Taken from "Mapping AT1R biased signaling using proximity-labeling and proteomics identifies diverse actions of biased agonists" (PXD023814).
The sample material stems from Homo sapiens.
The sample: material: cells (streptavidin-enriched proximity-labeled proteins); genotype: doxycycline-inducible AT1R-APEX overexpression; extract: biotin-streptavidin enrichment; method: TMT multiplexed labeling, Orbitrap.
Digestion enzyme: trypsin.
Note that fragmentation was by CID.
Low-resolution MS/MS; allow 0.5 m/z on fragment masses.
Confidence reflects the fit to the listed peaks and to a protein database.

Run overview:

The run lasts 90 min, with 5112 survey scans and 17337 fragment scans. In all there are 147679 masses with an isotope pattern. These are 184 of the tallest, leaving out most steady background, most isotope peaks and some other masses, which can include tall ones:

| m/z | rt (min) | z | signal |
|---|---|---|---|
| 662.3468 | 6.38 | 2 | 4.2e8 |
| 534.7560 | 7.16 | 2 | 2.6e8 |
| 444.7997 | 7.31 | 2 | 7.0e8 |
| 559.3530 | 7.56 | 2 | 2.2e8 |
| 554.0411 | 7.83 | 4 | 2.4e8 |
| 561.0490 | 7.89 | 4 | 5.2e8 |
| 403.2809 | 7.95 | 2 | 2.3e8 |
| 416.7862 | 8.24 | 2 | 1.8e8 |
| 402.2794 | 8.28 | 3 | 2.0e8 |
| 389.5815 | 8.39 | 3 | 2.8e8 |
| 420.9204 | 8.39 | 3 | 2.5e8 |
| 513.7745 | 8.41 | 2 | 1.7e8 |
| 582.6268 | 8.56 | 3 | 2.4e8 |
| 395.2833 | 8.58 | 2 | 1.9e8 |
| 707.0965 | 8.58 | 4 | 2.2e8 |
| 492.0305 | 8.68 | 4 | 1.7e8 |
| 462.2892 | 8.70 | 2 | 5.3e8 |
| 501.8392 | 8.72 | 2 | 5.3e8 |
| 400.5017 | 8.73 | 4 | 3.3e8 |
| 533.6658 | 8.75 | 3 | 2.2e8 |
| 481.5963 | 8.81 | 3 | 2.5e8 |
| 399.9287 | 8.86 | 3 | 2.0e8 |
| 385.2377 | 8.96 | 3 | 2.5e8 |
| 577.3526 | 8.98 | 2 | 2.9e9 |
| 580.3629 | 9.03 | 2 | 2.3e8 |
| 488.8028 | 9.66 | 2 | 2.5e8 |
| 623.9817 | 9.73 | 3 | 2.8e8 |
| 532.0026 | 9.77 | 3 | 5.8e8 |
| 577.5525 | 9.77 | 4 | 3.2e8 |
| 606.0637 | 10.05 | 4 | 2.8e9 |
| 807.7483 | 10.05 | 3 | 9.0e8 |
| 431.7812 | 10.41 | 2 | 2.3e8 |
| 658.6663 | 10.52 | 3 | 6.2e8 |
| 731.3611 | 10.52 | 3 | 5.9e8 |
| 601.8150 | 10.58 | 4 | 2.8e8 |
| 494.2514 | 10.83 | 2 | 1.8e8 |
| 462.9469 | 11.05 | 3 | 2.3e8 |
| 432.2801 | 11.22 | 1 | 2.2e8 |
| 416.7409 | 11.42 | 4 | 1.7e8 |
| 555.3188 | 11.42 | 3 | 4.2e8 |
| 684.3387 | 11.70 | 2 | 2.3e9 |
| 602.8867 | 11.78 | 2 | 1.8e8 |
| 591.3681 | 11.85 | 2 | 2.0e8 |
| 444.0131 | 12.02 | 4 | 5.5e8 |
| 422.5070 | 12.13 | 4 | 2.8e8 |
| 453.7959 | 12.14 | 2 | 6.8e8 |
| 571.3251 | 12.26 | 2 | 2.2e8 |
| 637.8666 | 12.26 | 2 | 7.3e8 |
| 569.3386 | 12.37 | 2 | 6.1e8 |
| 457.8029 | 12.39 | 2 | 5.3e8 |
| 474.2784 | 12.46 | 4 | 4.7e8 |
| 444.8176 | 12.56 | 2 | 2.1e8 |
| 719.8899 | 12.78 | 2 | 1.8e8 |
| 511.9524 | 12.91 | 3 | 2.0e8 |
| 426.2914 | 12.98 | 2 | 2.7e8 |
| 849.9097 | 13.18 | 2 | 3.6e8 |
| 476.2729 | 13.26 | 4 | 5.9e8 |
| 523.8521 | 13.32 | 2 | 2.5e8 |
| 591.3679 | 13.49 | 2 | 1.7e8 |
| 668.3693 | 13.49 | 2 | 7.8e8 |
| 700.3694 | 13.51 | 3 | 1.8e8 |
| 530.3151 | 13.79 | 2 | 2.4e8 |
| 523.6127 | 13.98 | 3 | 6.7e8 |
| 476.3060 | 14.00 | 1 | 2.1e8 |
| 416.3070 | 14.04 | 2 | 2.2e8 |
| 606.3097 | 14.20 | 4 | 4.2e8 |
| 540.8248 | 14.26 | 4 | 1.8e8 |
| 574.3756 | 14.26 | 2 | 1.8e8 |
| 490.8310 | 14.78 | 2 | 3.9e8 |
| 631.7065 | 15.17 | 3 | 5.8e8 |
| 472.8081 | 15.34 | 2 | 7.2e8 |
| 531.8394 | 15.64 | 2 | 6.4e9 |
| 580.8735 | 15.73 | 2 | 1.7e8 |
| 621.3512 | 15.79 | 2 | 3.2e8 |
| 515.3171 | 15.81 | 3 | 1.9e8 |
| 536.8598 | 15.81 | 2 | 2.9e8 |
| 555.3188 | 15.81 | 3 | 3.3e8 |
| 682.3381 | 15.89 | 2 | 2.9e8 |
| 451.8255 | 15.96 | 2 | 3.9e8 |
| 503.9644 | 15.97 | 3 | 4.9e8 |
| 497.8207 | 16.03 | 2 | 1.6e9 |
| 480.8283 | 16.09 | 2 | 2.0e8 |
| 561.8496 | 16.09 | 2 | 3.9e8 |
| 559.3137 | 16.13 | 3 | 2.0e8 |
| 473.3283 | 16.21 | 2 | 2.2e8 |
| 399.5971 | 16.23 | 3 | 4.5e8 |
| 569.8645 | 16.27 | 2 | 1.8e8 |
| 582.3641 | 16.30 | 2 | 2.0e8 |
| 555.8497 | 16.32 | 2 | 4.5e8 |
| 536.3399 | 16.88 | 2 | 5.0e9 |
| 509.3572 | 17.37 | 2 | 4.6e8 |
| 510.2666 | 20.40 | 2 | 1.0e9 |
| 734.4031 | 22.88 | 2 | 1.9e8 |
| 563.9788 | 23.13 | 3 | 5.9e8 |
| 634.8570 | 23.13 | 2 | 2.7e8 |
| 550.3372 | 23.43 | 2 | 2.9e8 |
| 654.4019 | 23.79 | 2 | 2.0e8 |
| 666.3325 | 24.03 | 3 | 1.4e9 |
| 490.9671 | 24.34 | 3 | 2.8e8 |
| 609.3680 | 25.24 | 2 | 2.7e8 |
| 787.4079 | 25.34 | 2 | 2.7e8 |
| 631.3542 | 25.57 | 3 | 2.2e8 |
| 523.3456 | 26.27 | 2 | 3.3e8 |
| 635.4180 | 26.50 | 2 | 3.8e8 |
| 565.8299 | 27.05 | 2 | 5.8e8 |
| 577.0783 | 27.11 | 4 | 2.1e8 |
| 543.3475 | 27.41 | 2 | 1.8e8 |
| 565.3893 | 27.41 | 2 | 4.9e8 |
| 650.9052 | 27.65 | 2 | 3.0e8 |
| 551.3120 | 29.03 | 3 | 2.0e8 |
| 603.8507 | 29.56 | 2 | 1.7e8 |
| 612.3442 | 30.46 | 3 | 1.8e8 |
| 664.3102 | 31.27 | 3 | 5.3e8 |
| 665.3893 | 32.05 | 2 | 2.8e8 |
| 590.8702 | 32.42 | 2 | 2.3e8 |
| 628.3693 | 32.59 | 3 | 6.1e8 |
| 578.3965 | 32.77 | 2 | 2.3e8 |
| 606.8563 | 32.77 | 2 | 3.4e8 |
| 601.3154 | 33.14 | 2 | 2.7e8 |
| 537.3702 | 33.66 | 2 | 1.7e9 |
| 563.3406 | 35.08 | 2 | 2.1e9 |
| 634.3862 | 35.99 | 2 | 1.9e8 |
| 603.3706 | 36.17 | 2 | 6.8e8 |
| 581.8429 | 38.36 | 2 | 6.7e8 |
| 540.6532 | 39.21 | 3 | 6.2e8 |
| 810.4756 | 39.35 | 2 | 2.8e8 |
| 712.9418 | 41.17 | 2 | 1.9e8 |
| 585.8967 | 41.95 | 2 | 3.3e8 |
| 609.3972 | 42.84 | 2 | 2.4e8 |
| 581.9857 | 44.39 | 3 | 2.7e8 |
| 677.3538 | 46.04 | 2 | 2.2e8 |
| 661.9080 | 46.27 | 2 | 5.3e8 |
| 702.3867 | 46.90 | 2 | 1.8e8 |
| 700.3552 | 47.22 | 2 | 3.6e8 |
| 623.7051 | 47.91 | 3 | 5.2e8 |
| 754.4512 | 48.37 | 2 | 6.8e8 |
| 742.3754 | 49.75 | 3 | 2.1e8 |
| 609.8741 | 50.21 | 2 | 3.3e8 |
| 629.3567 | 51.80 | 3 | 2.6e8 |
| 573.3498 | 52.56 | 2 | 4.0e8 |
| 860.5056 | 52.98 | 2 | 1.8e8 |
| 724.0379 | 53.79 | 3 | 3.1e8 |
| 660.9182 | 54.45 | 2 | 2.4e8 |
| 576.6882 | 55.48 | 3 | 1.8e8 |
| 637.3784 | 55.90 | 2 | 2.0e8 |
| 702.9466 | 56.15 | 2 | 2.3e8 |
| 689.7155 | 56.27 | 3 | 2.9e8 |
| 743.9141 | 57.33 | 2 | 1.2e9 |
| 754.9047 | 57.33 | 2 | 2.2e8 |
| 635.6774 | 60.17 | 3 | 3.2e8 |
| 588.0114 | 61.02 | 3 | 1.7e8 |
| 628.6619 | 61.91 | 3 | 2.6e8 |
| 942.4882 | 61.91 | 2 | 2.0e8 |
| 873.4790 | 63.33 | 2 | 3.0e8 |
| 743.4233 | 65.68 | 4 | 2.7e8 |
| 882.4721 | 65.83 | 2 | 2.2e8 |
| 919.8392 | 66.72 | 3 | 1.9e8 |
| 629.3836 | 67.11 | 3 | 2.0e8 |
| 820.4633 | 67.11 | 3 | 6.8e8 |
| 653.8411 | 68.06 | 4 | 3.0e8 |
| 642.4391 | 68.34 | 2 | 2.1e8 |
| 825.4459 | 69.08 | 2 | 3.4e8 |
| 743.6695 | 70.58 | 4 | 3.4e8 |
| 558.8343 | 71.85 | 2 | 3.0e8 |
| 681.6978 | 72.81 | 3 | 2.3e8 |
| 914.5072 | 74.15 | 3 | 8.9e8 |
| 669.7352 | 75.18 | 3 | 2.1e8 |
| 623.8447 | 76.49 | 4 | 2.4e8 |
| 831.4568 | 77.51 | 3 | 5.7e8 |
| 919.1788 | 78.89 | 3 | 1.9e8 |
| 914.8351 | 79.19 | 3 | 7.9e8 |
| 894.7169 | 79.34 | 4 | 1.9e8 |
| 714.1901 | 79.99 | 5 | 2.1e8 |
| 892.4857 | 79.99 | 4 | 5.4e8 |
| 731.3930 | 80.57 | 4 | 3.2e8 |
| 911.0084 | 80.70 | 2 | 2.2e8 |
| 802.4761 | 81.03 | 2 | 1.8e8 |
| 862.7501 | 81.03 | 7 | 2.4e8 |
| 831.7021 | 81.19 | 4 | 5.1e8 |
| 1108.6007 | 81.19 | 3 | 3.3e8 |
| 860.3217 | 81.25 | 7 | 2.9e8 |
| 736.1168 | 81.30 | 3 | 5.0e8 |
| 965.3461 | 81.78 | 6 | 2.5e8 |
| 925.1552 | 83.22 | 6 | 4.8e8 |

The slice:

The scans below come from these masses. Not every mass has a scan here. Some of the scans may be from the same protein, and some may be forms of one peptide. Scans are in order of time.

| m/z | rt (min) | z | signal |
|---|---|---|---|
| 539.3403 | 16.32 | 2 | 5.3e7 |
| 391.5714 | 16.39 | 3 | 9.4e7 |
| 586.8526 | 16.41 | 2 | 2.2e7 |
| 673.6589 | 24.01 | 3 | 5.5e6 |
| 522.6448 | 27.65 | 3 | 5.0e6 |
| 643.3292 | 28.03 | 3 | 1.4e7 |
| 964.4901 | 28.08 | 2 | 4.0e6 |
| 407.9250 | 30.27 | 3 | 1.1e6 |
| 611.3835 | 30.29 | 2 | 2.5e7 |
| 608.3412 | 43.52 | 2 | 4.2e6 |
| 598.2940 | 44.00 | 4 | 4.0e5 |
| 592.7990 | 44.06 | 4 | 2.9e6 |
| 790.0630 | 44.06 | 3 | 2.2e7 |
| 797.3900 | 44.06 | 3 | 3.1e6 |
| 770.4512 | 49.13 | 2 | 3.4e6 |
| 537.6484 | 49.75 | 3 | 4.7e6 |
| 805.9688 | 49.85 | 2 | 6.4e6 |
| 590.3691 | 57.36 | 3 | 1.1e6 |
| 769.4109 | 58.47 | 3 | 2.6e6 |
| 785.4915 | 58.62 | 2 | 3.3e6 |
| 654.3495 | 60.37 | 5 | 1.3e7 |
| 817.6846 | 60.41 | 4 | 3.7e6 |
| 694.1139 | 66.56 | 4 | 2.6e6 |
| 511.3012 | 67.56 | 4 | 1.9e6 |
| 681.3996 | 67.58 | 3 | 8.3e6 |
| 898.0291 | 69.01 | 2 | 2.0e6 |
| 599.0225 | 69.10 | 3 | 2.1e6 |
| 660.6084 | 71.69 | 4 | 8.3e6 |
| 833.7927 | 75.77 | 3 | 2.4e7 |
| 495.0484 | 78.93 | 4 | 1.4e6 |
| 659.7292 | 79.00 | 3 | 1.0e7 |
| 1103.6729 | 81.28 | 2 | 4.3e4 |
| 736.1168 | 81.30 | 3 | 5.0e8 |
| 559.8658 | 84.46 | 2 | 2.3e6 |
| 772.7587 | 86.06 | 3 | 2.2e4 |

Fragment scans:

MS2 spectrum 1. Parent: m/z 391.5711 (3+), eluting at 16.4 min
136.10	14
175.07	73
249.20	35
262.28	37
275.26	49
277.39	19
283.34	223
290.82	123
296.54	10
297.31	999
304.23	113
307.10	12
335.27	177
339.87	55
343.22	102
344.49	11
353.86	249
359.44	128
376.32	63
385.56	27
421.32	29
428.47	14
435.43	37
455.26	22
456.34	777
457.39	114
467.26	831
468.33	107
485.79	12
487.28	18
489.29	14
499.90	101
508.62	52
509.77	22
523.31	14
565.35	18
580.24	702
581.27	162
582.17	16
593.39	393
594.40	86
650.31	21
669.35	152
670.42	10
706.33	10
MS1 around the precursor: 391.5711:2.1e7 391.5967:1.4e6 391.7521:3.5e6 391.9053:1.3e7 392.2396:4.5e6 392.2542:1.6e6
Likeliest peptide: [+229.1629]-ILHLYER
Confidence in the match: secure
From: Pyruvate carboxylase, mitochondrial (PC, P11498)
Assigned peaks: 175.07 = y1; 290.82 = y4^2; 297.31 = b3^2; 304.23 = y2; 343.22 = b1; 353.86 = b4^2; 359.44 = y5^2; 385.56 = precursor-H2O^3; 435.43 = b5^2; 456.34 = b2; 457.39 = b2 13C; 467.26 = y3; 468.33 = y3 13C; 499.90 = b6^2; 580.24 = y4; 581.27 = y4 13C; 593.39 = b3; 594.40 = b3 13C

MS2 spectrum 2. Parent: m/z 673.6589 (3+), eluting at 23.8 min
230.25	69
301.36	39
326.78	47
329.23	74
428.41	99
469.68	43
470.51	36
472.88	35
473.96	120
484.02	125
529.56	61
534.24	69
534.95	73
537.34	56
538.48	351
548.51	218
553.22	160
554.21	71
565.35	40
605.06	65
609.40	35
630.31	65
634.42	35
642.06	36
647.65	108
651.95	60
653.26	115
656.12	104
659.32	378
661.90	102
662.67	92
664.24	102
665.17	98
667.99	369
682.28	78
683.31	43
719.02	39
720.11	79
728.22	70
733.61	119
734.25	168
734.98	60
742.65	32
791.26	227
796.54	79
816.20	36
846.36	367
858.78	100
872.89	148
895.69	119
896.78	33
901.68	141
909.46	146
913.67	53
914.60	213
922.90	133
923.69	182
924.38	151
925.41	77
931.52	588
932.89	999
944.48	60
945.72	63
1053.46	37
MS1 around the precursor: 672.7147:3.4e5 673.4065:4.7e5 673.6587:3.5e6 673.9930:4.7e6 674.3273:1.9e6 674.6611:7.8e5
Likeliest peptide: no reliable match

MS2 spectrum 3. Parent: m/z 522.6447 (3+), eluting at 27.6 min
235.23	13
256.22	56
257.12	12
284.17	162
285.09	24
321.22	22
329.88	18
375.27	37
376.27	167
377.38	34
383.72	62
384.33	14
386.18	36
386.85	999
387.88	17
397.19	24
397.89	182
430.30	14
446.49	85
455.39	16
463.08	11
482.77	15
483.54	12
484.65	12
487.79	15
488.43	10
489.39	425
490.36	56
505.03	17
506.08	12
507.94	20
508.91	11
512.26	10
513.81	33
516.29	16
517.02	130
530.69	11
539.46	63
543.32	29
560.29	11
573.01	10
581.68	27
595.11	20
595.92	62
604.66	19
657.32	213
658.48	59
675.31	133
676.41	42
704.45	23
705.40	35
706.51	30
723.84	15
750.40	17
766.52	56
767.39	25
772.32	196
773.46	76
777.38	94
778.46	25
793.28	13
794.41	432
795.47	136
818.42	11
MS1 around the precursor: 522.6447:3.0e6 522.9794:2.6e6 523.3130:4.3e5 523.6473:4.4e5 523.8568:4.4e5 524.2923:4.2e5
Likeliest peptide: [+229.1629]-EALNHPWLK[+229.1629]
Confidence in the match: secure
From: Peripheral plasma membrane protein CASK (CASK, O14936)
Assigned peaks: 376.27 = y1; 377.38 = y1 13C; 386.85 = y4^2; 397.89 = b5^2; 446.49 = b6^2; 489.39 = y2; 490.36 = y2 13C; 539.46 = b7^2; 543.32 = b3; 657.32 = b4; 658.48 = b4 13C; 675.31 = y3; 676.41 = y3 13C; 772.32 = y4; 773.46 = y4 13C; 777.38 = b5-NH3; 778.46 = b5-NH3 13C; 794.41 = b5; 795.47 = b5 13C

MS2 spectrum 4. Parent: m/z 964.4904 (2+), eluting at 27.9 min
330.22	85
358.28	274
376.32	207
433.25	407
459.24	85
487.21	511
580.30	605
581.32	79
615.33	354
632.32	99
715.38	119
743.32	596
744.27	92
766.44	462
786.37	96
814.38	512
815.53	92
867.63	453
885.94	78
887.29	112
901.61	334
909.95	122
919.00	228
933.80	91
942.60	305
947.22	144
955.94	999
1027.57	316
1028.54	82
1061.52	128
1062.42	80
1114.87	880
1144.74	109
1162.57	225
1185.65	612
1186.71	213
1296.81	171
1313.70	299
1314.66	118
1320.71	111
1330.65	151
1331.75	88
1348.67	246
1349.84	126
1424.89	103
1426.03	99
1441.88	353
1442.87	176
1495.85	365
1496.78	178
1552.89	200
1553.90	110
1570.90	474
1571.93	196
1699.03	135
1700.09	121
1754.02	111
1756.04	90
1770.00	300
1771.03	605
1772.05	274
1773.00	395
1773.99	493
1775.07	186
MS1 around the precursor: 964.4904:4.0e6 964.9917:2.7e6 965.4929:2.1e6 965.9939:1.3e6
Likeliest peptide: [+229.1629]-QEQQASC[+57.0215]TWFGK[+229.1629]
Confidence in the match: secure
From: Peripheral plasma membrane protein CASK (CASK, O14936)
Assigned peaks: 330.22 = a1; 358.28 = b1; 376.32 = y1; 433.25 = y2; 459.24 = a2; 487.21 = b2; 580.30 = y3; 581.32 = y3 13C; 615.33 = b3; 715.38 = a4; 743.32 = b4; 744.27 = b4 13C; 766.44 = y4; 786.37 = a5 or y11^2; 814.38 = b5; 815.53 = b5 13C; 867.63 = y5; 901.61 = b6; 955.94 = precursor-H2O^2; 1027.57 = y6; 1028.54 = y6 13C; 1061.52 = b7; 1062.42 = b7 13C; 1114.87 = y7; 1162.57 = b8; 1185.65 = y8; 1186.71 = y8 13C; 1313.70 = y9; 1314.66 = y9 13C; 1320.71 = a9; 1330.65 = b9-H2O; 1331.75 = b9-H2O 13C; 1348.67 = b9; 1349.84 = b9 13C; 1441.88 = y10; 1442.87 = y10 13C; 1495.85 = b10; 1496.78 = b10 13C; 1552.89 = b11 or y11-H2O; 1570.90 = y11; 1571.93 = y11 13C

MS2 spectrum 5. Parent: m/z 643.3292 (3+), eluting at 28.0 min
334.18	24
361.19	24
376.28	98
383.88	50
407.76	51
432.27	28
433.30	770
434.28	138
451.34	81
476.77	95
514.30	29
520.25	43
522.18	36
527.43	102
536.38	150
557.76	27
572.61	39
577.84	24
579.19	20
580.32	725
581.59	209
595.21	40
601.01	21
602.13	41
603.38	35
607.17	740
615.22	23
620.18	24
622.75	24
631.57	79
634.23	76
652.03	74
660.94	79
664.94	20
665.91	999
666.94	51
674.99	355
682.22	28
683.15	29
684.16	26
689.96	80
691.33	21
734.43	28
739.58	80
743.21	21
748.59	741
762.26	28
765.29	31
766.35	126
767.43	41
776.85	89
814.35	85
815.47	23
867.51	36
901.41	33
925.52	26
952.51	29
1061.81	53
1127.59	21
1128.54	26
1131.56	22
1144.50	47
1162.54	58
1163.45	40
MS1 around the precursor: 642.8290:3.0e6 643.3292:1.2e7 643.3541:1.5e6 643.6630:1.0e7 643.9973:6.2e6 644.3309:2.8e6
Same neutral mass as scan 4, in a different charge state and at about the same time. Recurring here: that scan's b5, b6, b8, y1, y2, y3, y4 and y5.
Likeliest peptide: [+229.1629]-QEQQASC[+57.0215]TWFGK[+229.1629]
Confidence in the match: secure
From: Peripheral plasma membrane protein CASK (CASK, O14936)
Assigned peaks: 376.28 = y1; 433.30 = y2; 434.28 = y2 13C; 451.34 = b6^2; 514.30 = y6^2; 557.76 = y7^2; 580.32 = y3; 581.59 = b8^2; 665.91 = b9-H2O^2; 674.99 = b9^2; 739.58 = b10-H2O^2; 748.59 = b10^2; 766.35 = y4; 767.43 = y4 13C; 776.85 = b11^2 or y11-H2O^2; 814.35 = b5; 815.47 = b5 13C; 867.51 = y5; 901.41 = b6; 1144.50 = b8-H2O; 1162.54 = b8; 1163.45 = b8 13C

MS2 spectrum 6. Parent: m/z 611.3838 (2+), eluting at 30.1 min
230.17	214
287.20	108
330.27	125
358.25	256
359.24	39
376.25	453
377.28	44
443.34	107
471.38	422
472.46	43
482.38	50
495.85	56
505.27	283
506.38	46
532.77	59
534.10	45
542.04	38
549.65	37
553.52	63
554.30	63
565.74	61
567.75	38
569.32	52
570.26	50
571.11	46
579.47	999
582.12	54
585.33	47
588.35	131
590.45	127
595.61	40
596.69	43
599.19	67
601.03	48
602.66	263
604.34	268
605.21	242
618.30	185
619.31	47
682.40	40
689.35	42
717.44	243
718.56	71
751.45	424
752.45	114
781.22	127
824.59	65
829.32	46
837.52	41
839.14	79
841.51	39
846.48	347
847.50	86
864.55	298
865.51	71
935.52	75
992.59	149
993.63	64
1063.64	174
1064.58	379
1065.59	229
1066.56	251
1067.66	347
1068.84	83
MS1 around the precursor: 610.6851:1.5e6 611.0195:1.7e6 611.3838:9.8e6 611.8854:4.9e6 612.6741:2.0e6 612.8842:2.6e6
Likeliest peptide: [+229.1629]-GALFVEK[+229.1629]
Confidence in the match: secure
From: Pyruvate carboxylase, mitochondrial (PC, P11498)
Assigned peaks: 287.20 = b1; 330.27 = a2; 358.25 = b2; 376.25 = y1; 377.28 = y1 13C; 443.34 = a3; 471.38 = b3; 472.46 = b3 13C; 505.27 = y2; 506.38 = y2 13C; 602.66 = precursor-H2O^2; 604.34 = y3; 618.30 = b4; 619.31 = b4 13C; 717.44 = b5; 718.56 = b5 13C; 751.45 = y4; 752.45 = y4 13C; 846.48 = b6; 864.55 = y5; 865.51 = y5 13C; 935.52 = y6

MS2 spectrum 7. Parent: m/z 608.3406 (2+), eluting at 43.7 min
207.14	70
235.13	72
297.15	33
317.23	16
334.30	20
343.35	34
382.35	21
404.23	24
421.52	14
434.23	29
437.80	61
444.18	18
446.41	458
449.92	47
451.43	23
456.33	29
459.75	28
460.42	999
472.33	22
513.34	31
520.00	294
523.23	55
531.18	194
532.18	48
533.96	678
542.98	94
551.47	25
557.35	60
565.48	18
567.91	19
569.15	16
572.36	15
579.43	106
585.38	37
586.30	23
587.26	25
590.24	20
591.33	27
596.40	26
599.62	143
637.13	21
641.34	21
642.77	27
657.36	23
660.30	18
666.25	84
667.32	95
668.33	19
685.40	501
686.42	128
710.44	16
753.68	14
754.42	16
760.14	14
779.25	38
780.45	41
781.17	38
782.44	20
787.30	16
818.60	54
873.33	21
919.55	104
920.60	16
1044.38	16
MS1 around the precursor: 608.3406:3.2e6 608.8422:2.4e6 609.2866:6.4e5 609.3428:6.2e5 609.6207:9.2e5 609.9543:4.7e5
Likeliest peptide: [+229.1629]-ILTQPHFM
Confidence in the match: secure
From: Peripheral plasma membrane protein CASK (CASK, O14936)
Assigned peaks: 297.15 = y2; 343.35 = b1; 434.23 = y3; 456.33 = b2; 460.42 = b6^2; 531.18 = y4; 532.18 = y4 13C; 533.96 = b7^2; 557.35 = b3; 599.62 = precursor-H2O^2; 667.32 = b4-H2O; 685.40 = b4; 686.42 = b4 13C; 782.44 = b5; 873.33 = y7; 919.55 = b6; 920.60 = b6 13C

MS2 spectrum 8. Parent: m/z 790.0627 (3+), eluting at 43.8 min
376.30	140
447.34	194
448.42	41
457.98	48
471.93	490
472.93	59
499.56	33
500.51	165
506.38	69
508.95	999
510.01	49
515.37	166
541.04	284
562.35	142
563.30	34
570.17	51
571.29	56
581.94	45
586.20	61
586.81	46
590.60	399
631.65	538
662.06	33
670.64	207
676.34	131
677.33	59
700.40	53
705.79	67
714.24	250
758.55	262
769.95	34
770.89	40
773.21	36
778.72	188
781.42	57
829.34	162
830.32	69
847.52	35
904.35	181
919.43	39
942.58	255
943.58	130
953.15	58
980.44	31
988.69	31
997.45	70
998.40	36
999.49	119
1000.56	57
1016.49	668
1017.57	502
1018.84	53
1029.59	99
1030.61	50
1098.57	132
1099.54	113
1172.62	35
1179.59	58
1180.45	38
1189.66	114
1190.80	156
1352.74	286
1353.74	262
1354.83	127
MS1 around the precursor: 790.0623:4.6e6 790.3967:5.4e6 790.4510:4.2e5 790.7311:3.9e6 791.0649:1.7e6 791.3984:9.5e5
Likeliest peptide: [+229.1629]-EVLEEISC[+57.0215]YPENNDAK[+229.1629]
Confidence in the match: secure
From: Peripheral plasma membrane protein CASK (CASK, O14936)
Assigned peaks: 376.30 = y1; 447.34 = y2; 448.42 = y2 13C; 471.93 = b6^2; 508.95 = y7^2; 515.37 = b7^2; 562.35 = y3; 563.30 = y3 13C; 571.29 = b3; 590.60 = y8^2; 670.64 = y9^2; 676.34 = y4; 677.33 = y4 13C; 700.40 = b4; 714.24 = y10^2; 829.34 = b5; 830.32 = b5 13C; 904.35 = b13^2; 919.43 = y6; 942.58 = b6; 943.58 = b6 13C; 999.49 = y7-NH3; 1000.56 = y7-NH3 13C; 1016.49 = y7; 1017.57 = y7 13C; 1029.59 = b7; 1030.61 = b7 13C; 1179.59 = y8; 1180.45 = y8 13C; 1189.66 = b8; 1352.74 = b9; 1353.74 = b9 13C

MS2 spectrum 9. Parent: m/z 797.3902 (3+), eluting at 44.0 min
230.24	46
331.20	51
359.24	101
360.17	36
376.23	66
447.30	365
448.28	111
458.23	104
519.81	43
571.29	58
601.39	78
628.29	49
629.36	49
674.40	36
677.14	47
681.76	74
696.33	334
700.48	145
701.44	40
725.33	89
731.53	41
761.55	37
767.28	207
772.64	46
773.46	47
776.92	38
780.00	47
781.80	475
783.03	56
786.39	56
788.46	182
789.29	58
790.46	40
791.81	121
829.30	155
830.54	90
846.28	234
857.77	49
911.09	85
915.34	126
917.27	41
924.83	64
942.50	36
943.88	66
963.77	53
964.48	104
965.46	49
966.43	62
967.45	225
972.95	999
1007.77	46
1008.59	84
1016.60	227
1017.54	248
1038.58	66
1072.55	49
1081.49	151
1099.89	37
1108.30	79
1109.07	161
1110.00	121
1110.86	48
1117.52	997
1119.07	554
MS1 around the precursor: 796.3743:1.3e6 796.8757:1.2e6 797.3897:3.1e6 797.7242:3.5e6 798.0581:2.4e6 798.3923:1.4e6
Relative to scan 8, this peptide measures about 21.98 Da heavier. Recurring here: that scan's b3, b4, b5, b6, y1 and y2. Shifted by that mass, divided by the ion's charge: that scan's b13^2 to 915.34, y7 to 1038.58, y7^2 to 519.81, y8^2 to 601.39.
Likeliest peptide: [+229.1629]-EVLEEISC[+57.0215]YPENNDAK[+229.1629] + a sodium ion in place of a proton (+21.982 Da) (site open)
Confidence in the match: probable
From: Peripheral plasma membrane protein CASK (CASK, O14936)
Assigned peaks: 331.20 = a1; 359.24 = b1; 360.17 = b1 13C; 376.23 = y1; 447.30 = y2; 448.28 = y2 13C; 458.23 = b2; 519.81 = y7^2; 571.29 = b3; 601.39 = y8^2; 700.48 = b4; 701.44 = b4 13C; 781.80 = y11^2; 829.30 = b5; 846.28 = y12^2; 915.34 = b13^2; 942.50 = b6; 1016.60 = y15^2; 1038.58 = y7

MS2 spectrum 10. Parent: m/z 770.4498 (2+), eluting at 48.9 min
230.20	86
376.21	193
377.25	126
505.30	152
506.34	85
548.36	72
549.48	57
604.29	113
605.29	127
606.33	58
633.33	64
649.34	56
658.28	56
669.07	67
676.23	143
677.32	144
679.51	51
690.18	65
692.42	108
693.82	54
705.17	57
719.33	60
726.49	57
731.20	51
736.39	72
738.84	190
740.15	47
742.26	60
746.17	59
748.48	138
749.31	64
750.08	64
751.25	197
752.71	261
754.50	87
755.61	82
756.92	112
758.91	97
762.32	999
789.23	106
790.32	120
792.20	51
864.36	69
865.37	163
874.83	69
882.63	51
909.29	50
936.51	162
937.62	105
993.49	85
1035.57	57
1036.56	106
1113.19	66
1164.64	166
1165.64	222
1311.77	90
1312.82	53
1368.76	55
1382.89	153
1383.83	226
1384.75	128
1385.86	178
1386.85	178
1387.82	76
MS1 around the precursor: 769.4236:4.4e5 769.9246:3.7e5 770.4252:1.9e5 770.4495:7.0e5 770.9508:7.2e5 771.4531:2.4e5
Compared with scan 6, the neutral mass is about 318.13 Da heavier. The peaks in common include that scan's y1, y2, y3, y4 and y5. Shifted by that mass: scan 6's b1 to 605.29 (b4 here), b2 to 676.23 (b5 here), b3 to 789.23 (b6 here), b4 to 936.51 (b7 here), b5 to 1035.57 (b8 here).
Likeliest peptide: [+229.1629]-FGNGALFVEK[+229.1629]
Confidence in the match: secure
From: Pyruvate carboxylase, mitochondrial (PC, P11498)
Assigned peaks: 376.21 = y1; 505.30 = y2; 548.36 = b3; 604.29 = y3; 605.29 = b4; 606.33 = b4 13C; 658.28 = b5-H2O; 676.23 = b5; 751.25 = y4; 762.32 = precursor-NH3^2; 789.23 = b6; 864.36 = y5; 936.51 = b7; 937.62 = b7 13C; 1035.57 = b8; 1164.64 = b9

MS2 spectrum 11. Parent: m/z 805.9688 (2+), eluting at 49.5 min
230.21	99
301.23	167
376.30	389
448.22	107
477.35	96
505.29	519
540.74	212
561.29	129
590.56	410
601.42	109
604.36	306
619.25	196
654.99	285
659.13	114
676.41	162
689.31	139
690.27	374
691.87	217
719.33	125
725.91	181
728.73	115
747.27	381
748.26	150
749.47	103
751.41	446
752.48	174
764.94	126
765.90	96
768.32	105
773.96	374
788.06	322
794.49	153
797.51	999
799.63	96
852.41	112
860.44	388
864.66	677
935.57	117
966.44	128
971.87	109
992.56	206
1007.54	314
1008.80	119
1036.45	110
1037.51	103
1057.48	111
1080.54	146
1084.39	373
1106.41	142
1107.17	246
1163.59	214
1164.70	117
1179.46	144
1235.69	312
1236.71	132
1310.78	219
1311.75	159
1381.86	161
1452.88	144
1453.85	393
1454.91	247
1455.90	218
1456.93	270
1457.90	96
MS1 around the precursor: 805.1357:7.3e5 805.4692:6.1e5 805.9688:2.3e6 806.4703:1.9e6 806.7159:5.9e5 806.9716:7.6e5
Against scan 10, the neutral mass is about 71.04 Da heavier. Shared peaks include scan 10's y1, y3, y4 and y5. Shifted by that mass: scan 10's b3 to 619.25 (b4 here), b4 to 676.41 (b5 here), b5 to 747.27 (b6 here), b6 to 860.44 (b7 here), b7 to 1007.54 (b8 here).
Likeliest peptide: [+229.1629]-AFGNGALFVEK[+229.1629]
Confidence in the match: secure
From: Pyruvate carboxylase, mitochondrial (PC, P11498)
Assigned peaks: 301.23 = b1; 376.30 = y1; 448.22 = b2; 477.35 = a3; 505.29 = y2 or b3; 604.36 = y3; 619.25 = b4; 676.41 = b5; 747.27 = b6; 748.26 = b6 13C; 751.41 = y4; 752.48 = y4 13C; 860.44 = b7; 864.66 = y5; 935.57 = y6; 992.56 = y7; 1007.54 = b8; 1163.59 = y9; 1164.70 = y9 13C; 1235.69 = b10; 1236.71 = b10 13C; 1310.78 = y10; 1311.75 = y10 13C

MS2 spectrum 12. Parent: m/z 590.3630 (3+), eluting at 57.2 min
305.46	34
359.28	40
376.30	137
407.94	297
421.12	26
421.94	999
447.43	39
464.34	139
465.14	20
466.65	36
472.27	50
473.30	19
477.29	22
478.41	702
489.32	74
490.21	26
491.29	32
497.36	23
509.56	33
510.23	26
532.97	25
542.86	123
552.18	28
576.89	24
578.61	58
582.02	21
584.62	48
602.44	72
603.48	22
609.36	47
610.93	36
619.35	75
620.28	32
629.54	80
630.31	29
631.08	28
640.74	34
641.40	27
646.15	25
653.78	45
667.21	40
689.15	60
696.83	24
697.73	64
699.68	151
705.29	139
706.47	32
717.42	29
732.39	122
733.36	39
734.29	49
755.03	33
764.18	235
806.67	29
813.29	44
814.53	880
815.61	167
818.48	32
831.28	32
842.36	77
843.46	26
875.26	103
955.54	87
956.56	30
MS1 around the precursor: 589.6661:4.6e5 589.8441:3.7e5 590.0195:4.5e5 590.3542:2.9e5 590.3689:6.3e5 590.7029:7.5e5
Likeliest peptide: [+229.1629]-QAYLHIPDIIK[+229.1629]
Confidence in the match: secure
From: Pyruvate carboxylase, mitochondrial (PC, P11498)
Assigned peaks: 376.30 = y1; 407.94 = y5^2; 421.94 = b5^2; 464.34 = y6^2; 472.27 = y2-NH3; 473.30 = y2-NH3 13C; 478.41 = b6^2; 489.32 = y2; 490.21 = y2 13C; 532.97 = y7^2; 602.44 = y3; 603.48 = y3 13C; 705.29 = b4; 717.42 = y4; 814.53 = y5; 815.61 = y5 13C; 842.36 = b5; 843.46 = b5 13C; 955.54 = b6; 956.56 = b6 13C

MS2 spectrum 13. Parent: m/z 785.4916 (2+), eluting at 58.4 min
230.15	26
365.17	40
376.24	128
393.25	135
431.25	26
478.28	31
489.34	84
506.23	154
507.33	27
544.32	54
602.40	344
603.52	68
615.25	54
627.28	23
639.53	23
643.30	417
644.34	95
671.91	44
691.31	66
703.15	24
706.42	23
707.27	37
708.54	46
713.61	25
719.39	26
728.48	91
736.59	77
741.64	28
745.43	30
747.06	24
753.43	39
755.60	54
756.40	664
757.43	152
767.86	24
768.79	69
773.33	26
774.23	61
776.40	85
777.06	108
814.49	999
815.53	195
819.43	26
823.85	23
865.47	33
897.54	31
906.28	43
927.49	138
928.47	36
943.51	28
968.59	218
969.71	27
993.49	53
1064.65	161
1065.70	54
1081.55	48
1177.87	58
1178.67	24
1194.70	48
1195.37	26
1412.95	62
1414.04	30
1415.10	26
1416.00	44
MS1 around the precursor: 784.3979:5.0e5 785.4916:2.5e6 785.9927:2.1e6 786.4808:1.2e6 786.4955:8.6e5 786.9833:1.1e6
Compared with scan 12, this peptide measures about 199.10 Da lighter. The peaks in common include that scan's y1, y2, y3 and y5. Moved by the same mass: scan 12's b4 to 506.23 (b2 here), b5 to 643.30 (b3 here), b6 to 756.40 (b4 here).
Likeliest peptide: [+229.1629]-YLHIPDIIK[+229.1629]
Confidence in the match: secure
From: Pyruvate carboxylase, mitochondrial (PC, P11498)
Assigned peaks: 365.17 = a1; 376.24 = y1; 393.25 = b1; 478.28 = a2; 489.34 = y2; 506.23 = b2; 507.33 = b2 13C; 602.40 = y3; 603.52 = y3 13C; 615.25 = a3; 643.30 = b3; 644.34 = b3 13C; 728.48 = a4; 756.40 = b4; 757.43 = b4 13C; 776.40 = precursor-H2O^2; 814.49 = y5; 815.53 = y5 13C; 927.49 = y6; 928.47 = y6 13C; 968.59 = b6; 969.71 = b6 13C; 1064.65 = y7; 1065.70 = y7 13C; 1081.55 = b7; 1177.87 = y8; 1178.67 = y8 13C; 1194.70 = b8

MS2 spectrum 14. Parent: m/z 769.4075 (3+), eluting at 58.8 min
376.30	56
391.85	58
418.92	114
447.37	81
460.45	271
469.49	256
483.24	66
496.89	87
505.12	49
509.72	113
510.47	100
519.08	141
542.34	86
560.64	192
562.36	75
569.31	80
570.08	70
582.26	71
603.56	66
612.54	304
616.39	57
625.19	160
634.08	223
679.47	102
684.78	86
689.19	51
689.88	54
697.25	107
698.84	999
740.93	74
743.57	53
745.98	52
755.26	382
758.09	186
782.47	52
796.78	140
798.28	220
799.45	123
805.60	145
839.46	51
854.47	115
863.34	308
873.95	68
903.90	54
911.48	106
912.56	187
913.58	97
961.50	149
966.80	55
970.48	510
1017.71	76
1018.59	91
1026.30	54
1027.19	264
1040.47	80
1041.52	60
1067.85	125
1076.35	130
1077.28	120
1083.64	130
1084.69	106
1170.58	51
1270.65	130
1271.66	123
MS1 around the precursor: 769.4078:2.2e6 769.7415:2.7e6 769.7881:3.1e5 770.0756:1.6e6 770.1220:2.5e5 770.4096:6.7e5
Likeliest peptide: [+229.1629]-LQVEHTVTEEITDVDLVH
Confidence in the match: secure
From: Pyruvate carboxylase, mitochondrial (PC, P11498)
Assigned peaks: 418.92 = b5^2; 469.49 = b6^2; 483.24 = y4; 519.08 = b7^2; 542.34 = a3; 569.31 = b8^2; 582.26 = y5; 634.08 = b9^2; 697.25 = y6; 698.84 = b10^2; 745.98 = b11-H2O^2; 755.26 = b11^2; 798.28 = y7; 799.45 = y7 13C; 805.60 = b12^2; 863.34 = b13^2; 911.48 = y8; 912.56 = b14^2; 970.48 = b15^2; 1017.71 = b16-H2O^2; 1018.59 = b7-H2O; 1040.47 = y9; 1041.52 = y9 13C; 1076.35 = b17^2; 1270.65 = y11; 1271.66 = y11 13C

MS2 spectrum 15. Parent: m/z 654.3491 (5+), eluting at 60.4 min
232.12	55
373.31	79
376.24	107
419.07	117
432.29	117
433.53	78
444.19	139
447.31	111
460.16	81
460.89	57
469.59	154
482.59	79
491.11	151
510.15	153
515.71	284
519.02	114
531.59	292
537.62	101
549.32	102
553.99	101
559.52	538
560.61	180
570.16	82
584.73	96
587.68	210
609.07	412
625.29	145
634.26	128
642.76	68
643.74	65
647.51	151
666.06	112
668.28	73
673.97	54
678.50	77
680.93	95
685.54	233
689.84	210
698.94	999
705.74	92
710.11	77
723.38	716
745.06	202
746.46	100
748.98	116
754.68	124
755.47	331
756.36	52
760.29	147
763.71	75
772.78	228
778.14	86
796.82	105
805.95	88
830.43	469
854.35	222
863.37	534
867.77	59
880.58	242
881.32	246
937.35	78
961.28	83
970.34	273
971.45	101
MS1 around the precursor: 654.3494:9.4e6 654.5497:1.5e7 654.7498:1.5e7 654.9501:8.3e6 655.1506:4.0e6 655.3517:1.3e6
Relative to scan 14, the neutral mass is about 961.51 Da heavier. Recurring here: scan 14's b5^2, b6^2, b7^2 and b13^2.
Likeliest peptide: [+229.1629]-LQVEHTVTEEITDVDLVHAQIHVAEGR
Confidence in the match: secure
From: Pyruvate carboxylase, mitochondrial (PC, P11498)
Assigned peaks: 232.12 = y2; 419.07 = b5^2; 432.29 = y4; 469.59 = b6^2; 482.59 = y13^3; 519.02 = b7^2; 559.52 = y10^2; 609.07 = y11^2; 668.28 = y6; 723.38 = y13^2; 745.06 = y20^3; 772.78 = y14^2; 830.43 = y15^2; 863.37 = b13^2; 880.58 = y16^2

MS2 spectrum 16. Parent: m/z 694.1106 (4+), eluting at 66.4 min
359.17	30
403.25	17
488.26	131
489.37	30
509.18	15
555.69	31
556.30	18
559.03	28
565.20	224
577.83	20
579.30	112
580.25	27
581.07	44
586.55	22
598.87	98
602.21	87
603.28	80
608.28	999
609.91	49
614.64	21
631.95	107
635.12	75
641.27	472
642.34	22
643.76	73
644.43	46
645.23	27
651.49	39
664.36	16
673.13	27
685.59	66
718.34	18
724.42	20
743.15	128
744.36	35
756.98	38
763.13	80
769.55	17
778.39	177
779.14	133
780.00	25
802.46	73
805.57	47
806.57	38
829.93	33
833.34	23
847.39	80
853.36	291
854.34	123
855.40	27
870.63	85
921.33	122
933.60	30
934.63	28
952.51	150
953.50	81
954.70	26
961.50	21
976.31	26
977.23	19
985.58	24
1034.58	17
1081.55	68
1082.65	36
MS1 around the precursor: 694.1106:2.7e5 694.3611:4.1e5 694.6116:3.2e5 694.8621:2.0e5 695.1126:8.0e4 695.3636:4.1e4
Likeliest peptide: [+229.1629]-FMALLQTHDVVAHEVYSDEALR
Confidence in the match: secure
From: Peripheral plasma membrane protein CASK (CASK, O14936)
Assigned peaks: 359.17 = y3; 488.26 = y4; 489.37 = y4 13C; 565.20 = b13^3; 579.30 = b3; 580.25 = b3 13C; 608.28 = b14^3; 641.27 = b15^3; 743.15 = b11^2; 778.39 = b12^2; 805.57 = b5; 853.36 = y7; 854.34 = y7 13C; 870.63 = y15^2; 921.33 = y16^2; 933.60 = b6; 952.51 = y8; 953.50 = y8 13C; 1034.58 = b7; 1081.55 = y9; 1082.65 = y9 13C

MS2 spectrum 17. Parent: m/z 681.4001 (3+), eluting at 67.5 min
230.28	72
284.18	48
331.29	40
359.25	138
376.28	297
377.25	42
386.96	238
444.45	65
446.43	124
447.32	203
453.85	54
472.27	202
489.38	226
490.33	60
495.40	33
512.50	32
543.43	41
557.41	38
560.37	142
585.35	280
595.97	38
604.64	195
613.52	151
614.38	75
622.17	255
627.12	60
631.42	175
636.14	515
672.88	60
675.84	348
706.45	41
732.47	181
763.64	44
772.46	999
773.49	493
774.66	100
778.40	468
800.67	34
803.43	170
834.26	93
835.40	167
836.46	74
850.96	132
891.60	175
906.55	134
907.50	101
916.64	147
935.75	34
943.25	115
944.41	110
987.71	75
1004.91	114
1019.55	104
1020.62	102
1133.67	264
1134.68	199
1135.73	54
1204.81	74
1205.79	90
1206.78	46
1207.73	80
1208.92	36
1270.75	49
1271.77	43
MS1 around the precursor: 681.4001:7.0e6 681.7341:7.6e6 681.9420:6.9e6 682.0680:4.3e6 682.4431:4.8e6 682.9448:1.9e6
Relative to scan 3, the neutral mass is about 476.27 Da heavier. The peaks in common include that scan's y1, y2, y4 and y4^2. Shifted by that mass, divided by the ion's charge: scan 3's b3 to 1019.55 (b7 here), b4 to 1133.67 (b8 here), b5 to 1270.75 (b9 here), b5^2 to 636.14 (b9^2 here).
Likeliest peptide: [+229.1629]-ITVYEALNHPWLK[+229.1629]
Confidence in the match: secure
From: Peripheral plasma membrane protein CASK (CASK, O14936)
Assigned peaks: 359.25 = y1-NH3; 376.28 = y1; 377.25 = y1 13C; 386.96 = y4^2; 444.45 = b2; 446.43 = y9^3 or y5-H2O^2; 453.85 = b6^2; 472.27 = y2-NH3; 489.38 = y2; 490.33 = y2 13C; 512.50 = y6^2; 543.43 = b3; 604.64 = y8^2; 636.14 = b9^2; 706.45 = b4; 772.46 = y4; 773.49 = y4 13C; 834.26 = b12^2; 835.40 = b5; 836.46 = b5 13C; 850.96 = y12^2; 891.60 = y5-H2O; 906.55 = b6; 1019.55 = b7; 1133.67 = b8; 1134.68 = b8 13C; 1207.73 = y8; 1208.92 = y8 13C; 1270.75 = b9; 1271.77 = b9 13C

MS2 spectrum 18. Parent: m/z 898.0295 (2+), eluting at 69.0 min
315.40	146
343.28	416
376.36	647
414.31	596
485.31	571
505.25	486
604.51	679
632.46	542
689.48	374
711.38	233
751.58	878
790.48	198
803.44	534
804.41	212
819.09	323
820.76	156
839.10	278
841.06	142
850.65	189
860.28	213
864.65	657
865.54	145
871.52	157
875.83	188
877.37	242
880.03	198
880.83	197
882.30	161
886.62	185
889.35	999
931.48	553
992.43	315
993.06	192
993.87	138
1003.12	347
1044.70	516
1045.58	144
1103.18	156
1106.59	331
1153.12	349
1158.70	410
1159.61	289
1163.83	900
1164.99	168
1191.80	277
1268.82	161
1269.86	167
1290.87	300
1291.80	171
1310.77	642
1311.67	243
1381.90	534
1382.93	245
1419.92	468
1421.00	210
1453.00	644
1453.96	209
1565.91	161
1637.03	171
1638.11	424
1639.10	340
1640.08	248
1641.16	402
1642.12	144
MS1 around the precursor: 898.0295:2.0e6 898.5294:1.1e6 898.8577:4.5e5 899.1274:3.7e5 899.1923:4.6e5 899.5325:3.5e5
Compared with scan 11, the neutral mass is about 184.12 Da heavier. Shared peaks include that scan's y1, y3, y4, y5, y7, y9 and y10. Moved by the same mass: scan 11's b1 to 485.31 (b3 here), b2 to 632.46 (b4 here), b4 to 803.44 (b6 here), b6 to 931.48 (b8 here), b7 to 1044.70 (b9 here).
Likeliest peptide: [+229.1629]-LAAFGNGALFVEK[+229.1629]
Confidence in the match: secure
From: Pyruvate carboxylase, mitochondrial (PC, P11498)
Assigned peaks: 315.40 = a1; 343.28 = b1; 376.36 = y1; 414.31 = b2; 485.31 = b3; 505.25 = y2; 604.51 = y3; 632.46 = b4; 689.48 = b5; 751.58 = y4; 803.44 = b6; 804.41 = b6 13C; 864.65 = y5; 865.54 = y5 13C; 889.35 = precursor-H2O^2; 931.48 = b8; 992.43 = y7; 1044.70 = b9; 1045.58 = b9 13C; 1106.59 = y8; 1163.83 = y9; 1164.99 = y9 13C; 1191.80 = b10; 1290.87 = b11; 1291.80 = b11 13C; 1310.77 = y10; 1311.67 = y10 13C; 1381.90 = y11; 1382.93 = y11 13C; 1419.92 = b12; 1421.00 = b12 13C; 1453.00 = y12; 1453.96 = y12 13C

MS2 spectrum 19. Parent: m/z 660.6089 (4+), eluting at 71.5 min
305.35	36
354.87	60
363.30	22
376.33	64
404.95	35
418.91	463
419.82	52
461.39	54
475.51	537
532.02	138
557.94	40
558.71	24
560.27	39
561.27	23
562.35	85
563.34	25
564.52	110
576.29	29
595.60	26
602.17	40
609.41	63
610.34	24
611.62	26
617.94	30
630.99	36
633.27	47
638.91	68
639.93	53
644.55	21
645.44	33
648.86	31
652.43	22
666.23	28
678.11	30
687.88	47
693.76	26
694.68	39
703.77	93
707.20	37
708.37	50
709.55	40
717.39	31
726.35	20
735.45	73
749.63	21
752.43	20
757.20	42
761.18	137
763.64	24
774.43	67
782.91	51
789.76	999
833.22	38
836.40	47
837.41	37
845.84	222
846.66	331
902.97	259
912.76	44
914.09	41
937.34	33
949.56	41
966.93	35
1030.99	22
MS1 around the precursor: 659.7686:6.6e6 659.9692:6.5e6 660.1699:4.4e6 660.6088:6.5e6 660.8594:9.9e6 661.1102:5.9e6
Likeliest peptide: [+229.1629]-HIEVQILGDQYGNILHLYER
Confidence in the match: secure
From: Pyruvate carboxylase, mitochondrial (PC, P11498)
Assigned peaks: 418.91 = b5^2; 475.51 = b6^2; 532.02 = b7^2; 562.35 = y4-H2O; 564.52 = y14^3; 609.41 = b3; 610.34 = b3 13C; 703.77 = y11^2; 708.37 = b4; 717.39 = y5; 761.18 = y12^2; 789.76 = y13^2; 836.40 = b5; 845.84 = y14^2; 902.97 = y15^2; 949.56 = b6

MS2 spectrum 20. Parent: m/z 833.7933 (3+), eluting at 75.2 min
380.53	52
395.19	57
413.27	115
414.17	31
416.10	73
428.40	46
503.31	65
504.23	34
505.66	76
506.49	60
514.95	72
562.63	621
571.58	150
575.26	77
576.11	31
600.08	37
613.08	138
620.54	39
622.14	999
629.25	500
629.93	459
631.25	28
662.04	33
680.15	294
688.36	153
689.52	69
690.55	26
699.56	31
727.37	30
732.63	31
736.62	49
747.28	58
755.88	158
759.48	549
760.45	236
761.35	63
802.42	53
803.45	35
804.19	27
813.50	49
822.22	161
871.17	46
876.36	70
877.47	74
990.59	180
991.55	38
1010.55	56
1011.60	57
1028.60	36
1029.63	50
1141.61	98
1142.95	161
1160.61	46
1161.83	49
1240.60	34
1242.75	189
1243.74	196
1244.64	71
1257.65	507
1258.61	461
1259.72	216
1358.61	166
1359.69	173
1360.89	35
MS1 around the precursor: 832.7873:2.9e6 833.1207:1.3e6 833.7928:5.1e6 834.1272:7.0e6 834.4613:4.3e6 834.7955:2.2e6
Likeliest peptide: [+229.1629]-VVFIAAPTITPGLNEDESLQR
Confidence in the match: secure
From: Peripheral plasma membrane protein CASK (CASK, O14936)
Assigned peaks: 416.10 = y3; 428.40 = b2; 503.31 = y4; 571.58 = b9^2 or y10-H2O^2; 575.26 = b3; 576.11 = b3 13C; 613.08 = b10-H2O^2; 622.14 = b10^2; 629.25 = y11^2; 680.15 = y12^2; 688.36 = b4; 689.52 = b4 13C; 736.62 = y13^2; 747.28 = y6; 755.88 = b13^2; 759.48 = b5; 760.45 = b5 13C; 871.17 = y16^2; 876.36 = y7; 1010.55 = b8-H2O; 1028.60 = b8; 1141.61 = b9; 1160.61 = y10; 1242.75 = b10; 1257.65 = y11; 1258.61 = y11 13C; 1358.61 = y12; 1359.69 = y12 13C

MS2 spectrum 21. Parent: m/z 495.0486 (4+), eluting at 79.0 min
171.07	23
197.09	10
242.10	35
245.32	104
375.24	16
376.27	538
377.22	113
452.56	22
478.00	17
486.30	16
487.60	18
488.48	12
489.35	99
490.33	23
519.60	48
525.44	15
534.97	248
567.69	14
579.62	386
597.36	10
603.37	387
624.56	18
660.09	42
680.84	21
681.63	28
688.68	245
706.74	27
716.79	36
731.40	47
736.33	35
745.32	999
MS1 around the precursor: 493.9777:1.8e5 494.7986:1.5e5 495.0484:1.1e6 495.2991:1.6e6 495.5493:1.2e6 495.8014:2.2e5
Likeliest peptide: GLAPVQAYLHIPDIIK[+229.1629]
Confidence in the match: probable
From: Pyruvate carboxylase, mitochondrial (PC, P11498)
Assigned peaks: 171.07 = b2; 242.10 = b3; 245.32 = y2^2; 376.27 = y1; 377.22 = y1 13C; 489.35 = y2; 490.33 = y2 13C; 579.62 = y13^3; 603.37 = y14^3; 688.68 = b13^2; 706.74 = y10^2; 745.32 = b14^2

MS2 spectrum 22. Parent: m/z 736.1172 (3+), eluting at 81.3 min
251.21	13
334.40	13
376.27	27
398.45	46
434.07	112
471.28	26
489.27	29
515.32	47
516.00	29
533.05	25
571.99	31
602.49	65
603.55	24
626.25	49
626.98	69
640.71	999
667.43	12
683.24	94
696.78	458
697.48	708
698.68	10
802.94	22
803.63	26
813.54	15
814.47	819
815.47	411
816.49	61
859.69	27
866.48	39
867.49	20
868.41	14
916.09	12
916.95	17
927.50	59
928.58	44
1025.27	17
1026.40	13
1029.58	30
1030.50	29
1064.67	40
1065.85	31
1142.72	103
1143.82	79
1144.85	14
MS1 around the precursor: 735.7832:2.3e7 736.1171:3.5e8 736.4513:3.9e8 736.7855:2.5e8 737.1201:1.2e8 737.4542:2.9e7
Relative to scan 21, the neutral mass is about 229.16 Da heavier. The peaks in common include that scan's y1 and y2. Moved by the same mass, divided by the ion's charge: that scan's b13^2 to 802.94.
Likeliest peptide: [+229.1629]-GLAPVQAYLHIPDIIK[+229.1629]
Confidence in the match: secure
From: Pyruvate carboxylase, mitochondrial (PC, P11498)
Assigned peaks: 376.27 = y1; 434.07 = b7^2; 489.27 = y2; 515.32 = b8^2; 533.05 = y7^2; 571.99 = b9^2; 602.49 = y3; 603.55 = y3 13C; 640.71 = b10^2 or y15^3; 667.43 = b5; 696.78 = b11^2; 802.94 = b13^2; 814.47 = y5; 815.47 = y5 13C; 866.48 = b7; 867.49 = b7 13C; 927.50 = y6; 928.58 = y6 13C; 1029.58 = b8; 1064.67 = y7; 1065.85 = y7 13C; 1142.72 = b9; 1143.82 = b9 13C

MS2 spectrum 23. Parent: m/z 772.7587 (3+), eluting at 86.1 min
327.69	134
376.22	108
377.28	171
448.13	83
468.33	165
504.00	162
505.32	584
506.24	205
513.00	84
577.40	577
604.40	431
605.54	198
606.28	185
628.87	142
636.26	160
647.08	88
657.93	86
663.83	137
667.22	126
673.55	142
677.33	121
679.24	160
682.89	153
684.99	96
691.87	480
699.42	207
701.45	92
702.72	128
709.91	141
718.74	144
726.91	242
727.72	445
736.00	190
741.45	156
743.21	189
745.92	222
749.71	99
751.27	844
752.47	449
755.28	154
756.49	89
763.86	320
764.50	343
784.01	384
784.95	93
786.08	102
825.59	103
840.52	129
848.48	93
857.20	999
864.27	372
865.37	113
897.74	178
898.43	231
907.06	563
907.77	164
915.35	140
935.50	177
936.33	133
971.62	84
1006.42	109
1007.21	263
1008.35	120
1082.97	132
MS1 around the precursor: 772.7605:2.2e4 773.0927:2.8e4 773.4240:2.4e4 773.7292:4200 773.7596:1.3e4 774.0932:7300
Against scan 18, the neutral mass is about 521.21 Da heavier. The peaks in common include scan 18's y1, y2 and y3. Shifted by that mass: that scan's b3 to 1006.42 (b8 here).
Likeliest peptide: [+229.1629]-AYSEALAAFGNGALFVEK[+229.1629]
Confidence in the match: secure
From: Pyruvate carboxylase, mitochondrial (PC, P11498)
Assigned peaks: 376.22 = y1; 468.33 = y6^2 or b7^2; 505.32 = y2; 506.24 = y2 13C; 577.40 = b9^2; 604.40 = y3; 605.54 = y3 13C; 726.91 = y12^2 or b13^2; 751.27 = y4 or b5; 857.20 = b15^2; 864.27 = y5 or b6; 935.50 = y6 or b7; 1006.42 = b8

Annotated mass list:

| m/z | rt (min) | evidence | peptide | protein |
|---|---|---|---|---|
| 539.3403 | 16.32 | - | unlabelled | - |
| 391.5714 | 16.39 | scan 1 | [+229.1629]-ILHLYER | PC |
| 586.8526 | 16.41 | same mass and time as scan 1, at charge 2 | [+229.1629]-ILHLYER | PC |
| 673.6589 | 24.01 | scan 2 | unlabelled | - |
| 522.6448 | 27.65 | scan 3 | [+229.1629]-EALNHPWLK[+229.1629] | CASK |
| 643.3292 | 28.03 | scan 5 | [+229.1629]-QEQQASC[+57.0215]TWFGK[+229.1629] | CASK |
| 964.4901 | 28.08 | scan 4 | [+229.1629]-QEQQASC[+57.0215]TWFGK[+229.1629] | CASK |
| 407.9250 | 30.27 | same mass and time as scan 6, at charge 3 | [+229.1629]-GALFVEK[+229.1629] | PC |
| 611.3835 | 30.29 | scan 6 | [+229.1629]-GALFVEK[+229.1629] | PC |
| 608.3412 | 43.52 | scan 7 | [+229.1629]-ILTQPHFM | CASK |
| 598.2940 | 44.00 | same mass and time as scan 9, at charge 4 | [+229.1629]-EVLEEISC[+57.0215]YPENNDAK[+229.1629] and a sodium ion in place of a proton (+21.982 Da), position not fixed by the fragments | CASK |
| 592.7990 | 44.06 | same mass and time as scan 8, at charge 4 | [+229.1629]-EVLEEISC[+57.0215]YPENNDAK[+229.1629] | CASK |
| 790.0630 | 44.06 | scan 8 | [+229.1629]-EVLEEISC[+57.0215]YPENNDAK[+229.1629] | CASK |
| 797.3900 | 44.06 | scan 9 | [+229.1629]-EVLEEISC[+57.0215]YPENNDAK[+229.1629] plus a sodium ion in place of a proton (+21.982 Da), site not determined | CASK |
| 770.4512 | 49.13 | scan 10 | [+229.1629]-FGNGALFVEK[+229.1629] | PC |
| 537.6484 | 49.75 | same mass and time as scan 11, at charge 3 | [+229.1629]-AFGNGALFVEK[+229.1629] | PC |
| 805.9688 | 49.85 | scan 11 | [+229.1629]-AFGNGALFVEK[+229.1629] | PC |
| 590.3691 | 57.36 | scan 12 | [+229.1629]-QAYLHIPDIIK[+229.1629] | PC |
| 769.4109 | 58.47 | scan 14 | [+229.1629]-LQVEHTVTEEITDVDLVH | PC |
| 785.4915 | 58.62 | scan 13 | [+229.1629]-YLHIPDIIK[+229.1629] | PC |
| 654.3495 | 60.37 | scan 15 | [+229.1629]-LQVEHTVTEEITDVDLVHAQIHVAEGR | PC |
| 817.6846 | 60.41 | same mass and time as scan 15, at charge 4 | [+229.1629]-LQVEHTVTEEITDVDLVHAQIHVAEGR | PC |
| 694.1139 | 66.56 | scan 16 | [+229.1629]-FMALLQTHDVVAHEVYSDEALR | CASK |
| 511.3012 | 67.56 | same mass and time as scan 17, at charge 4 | [+229.1629]-ITVYEALNHPWLK[+229.1629] | CASK |
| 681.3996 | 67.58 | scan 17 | [+229.1629]-ITVYEALNHPWLK[+229.1629] | CASK |
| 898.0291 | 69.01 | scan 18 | [+229.1629]-LAAFGNGALFVEK[+229.1629] | PC |
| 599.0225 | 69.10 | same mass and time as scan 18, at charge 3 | [+229.1629]-LAAFGNGALFVEK[+229.1629] | PC |
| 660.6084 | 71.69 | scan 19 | [+229.1629]-HIEVQILGDQYGNILHLYER | PC |
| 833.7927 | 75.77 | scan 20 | [+229.1629]-VVFIAAPTITPGLNEDESLQR | CASK |
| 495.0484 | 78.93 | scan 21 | GLAPVQAYLHIPDIIK[+229.1629] | PC |
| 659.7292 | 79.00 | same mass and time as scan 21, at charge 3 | GLAPVQAYLHIPDIIK[+229.1629] | PC |
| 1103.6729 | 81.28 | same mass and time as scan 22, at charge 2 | [+229.1629]-GLAPVQAYLHIPDIIK[+229.1629] | PC |
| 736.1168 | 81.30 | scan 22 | [+229.1629]-GLAPVQAYLHIPDIIK[+229.1629] | PC |
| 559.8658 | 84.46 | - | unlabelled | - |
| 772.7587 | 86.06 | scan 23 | [+229.1629]-AYSEALAAFGNGALFVEK[+229.1629] | PC |

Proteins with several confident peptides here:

- Scans 1, 6, 10, 11, 12, 13, 14, 15, 18, 19, 21, 22 and 23: 12 peptides of Pyruvate carboxylase, mitochondrial (PC, P11498). These scans cover residues 89-104, 220-237, 244-263 and 329-355 of its 1178 residues.
- Scans 3, 4, 5, 7, 8, 9, 16, 17 and 20: 7 peptides of Peripheral plasma membrane protein CASK (CASK, O14936). These scans cover residues 265-277, 411-426, 431-458, 692-703 and 854-874 of its 926 residues.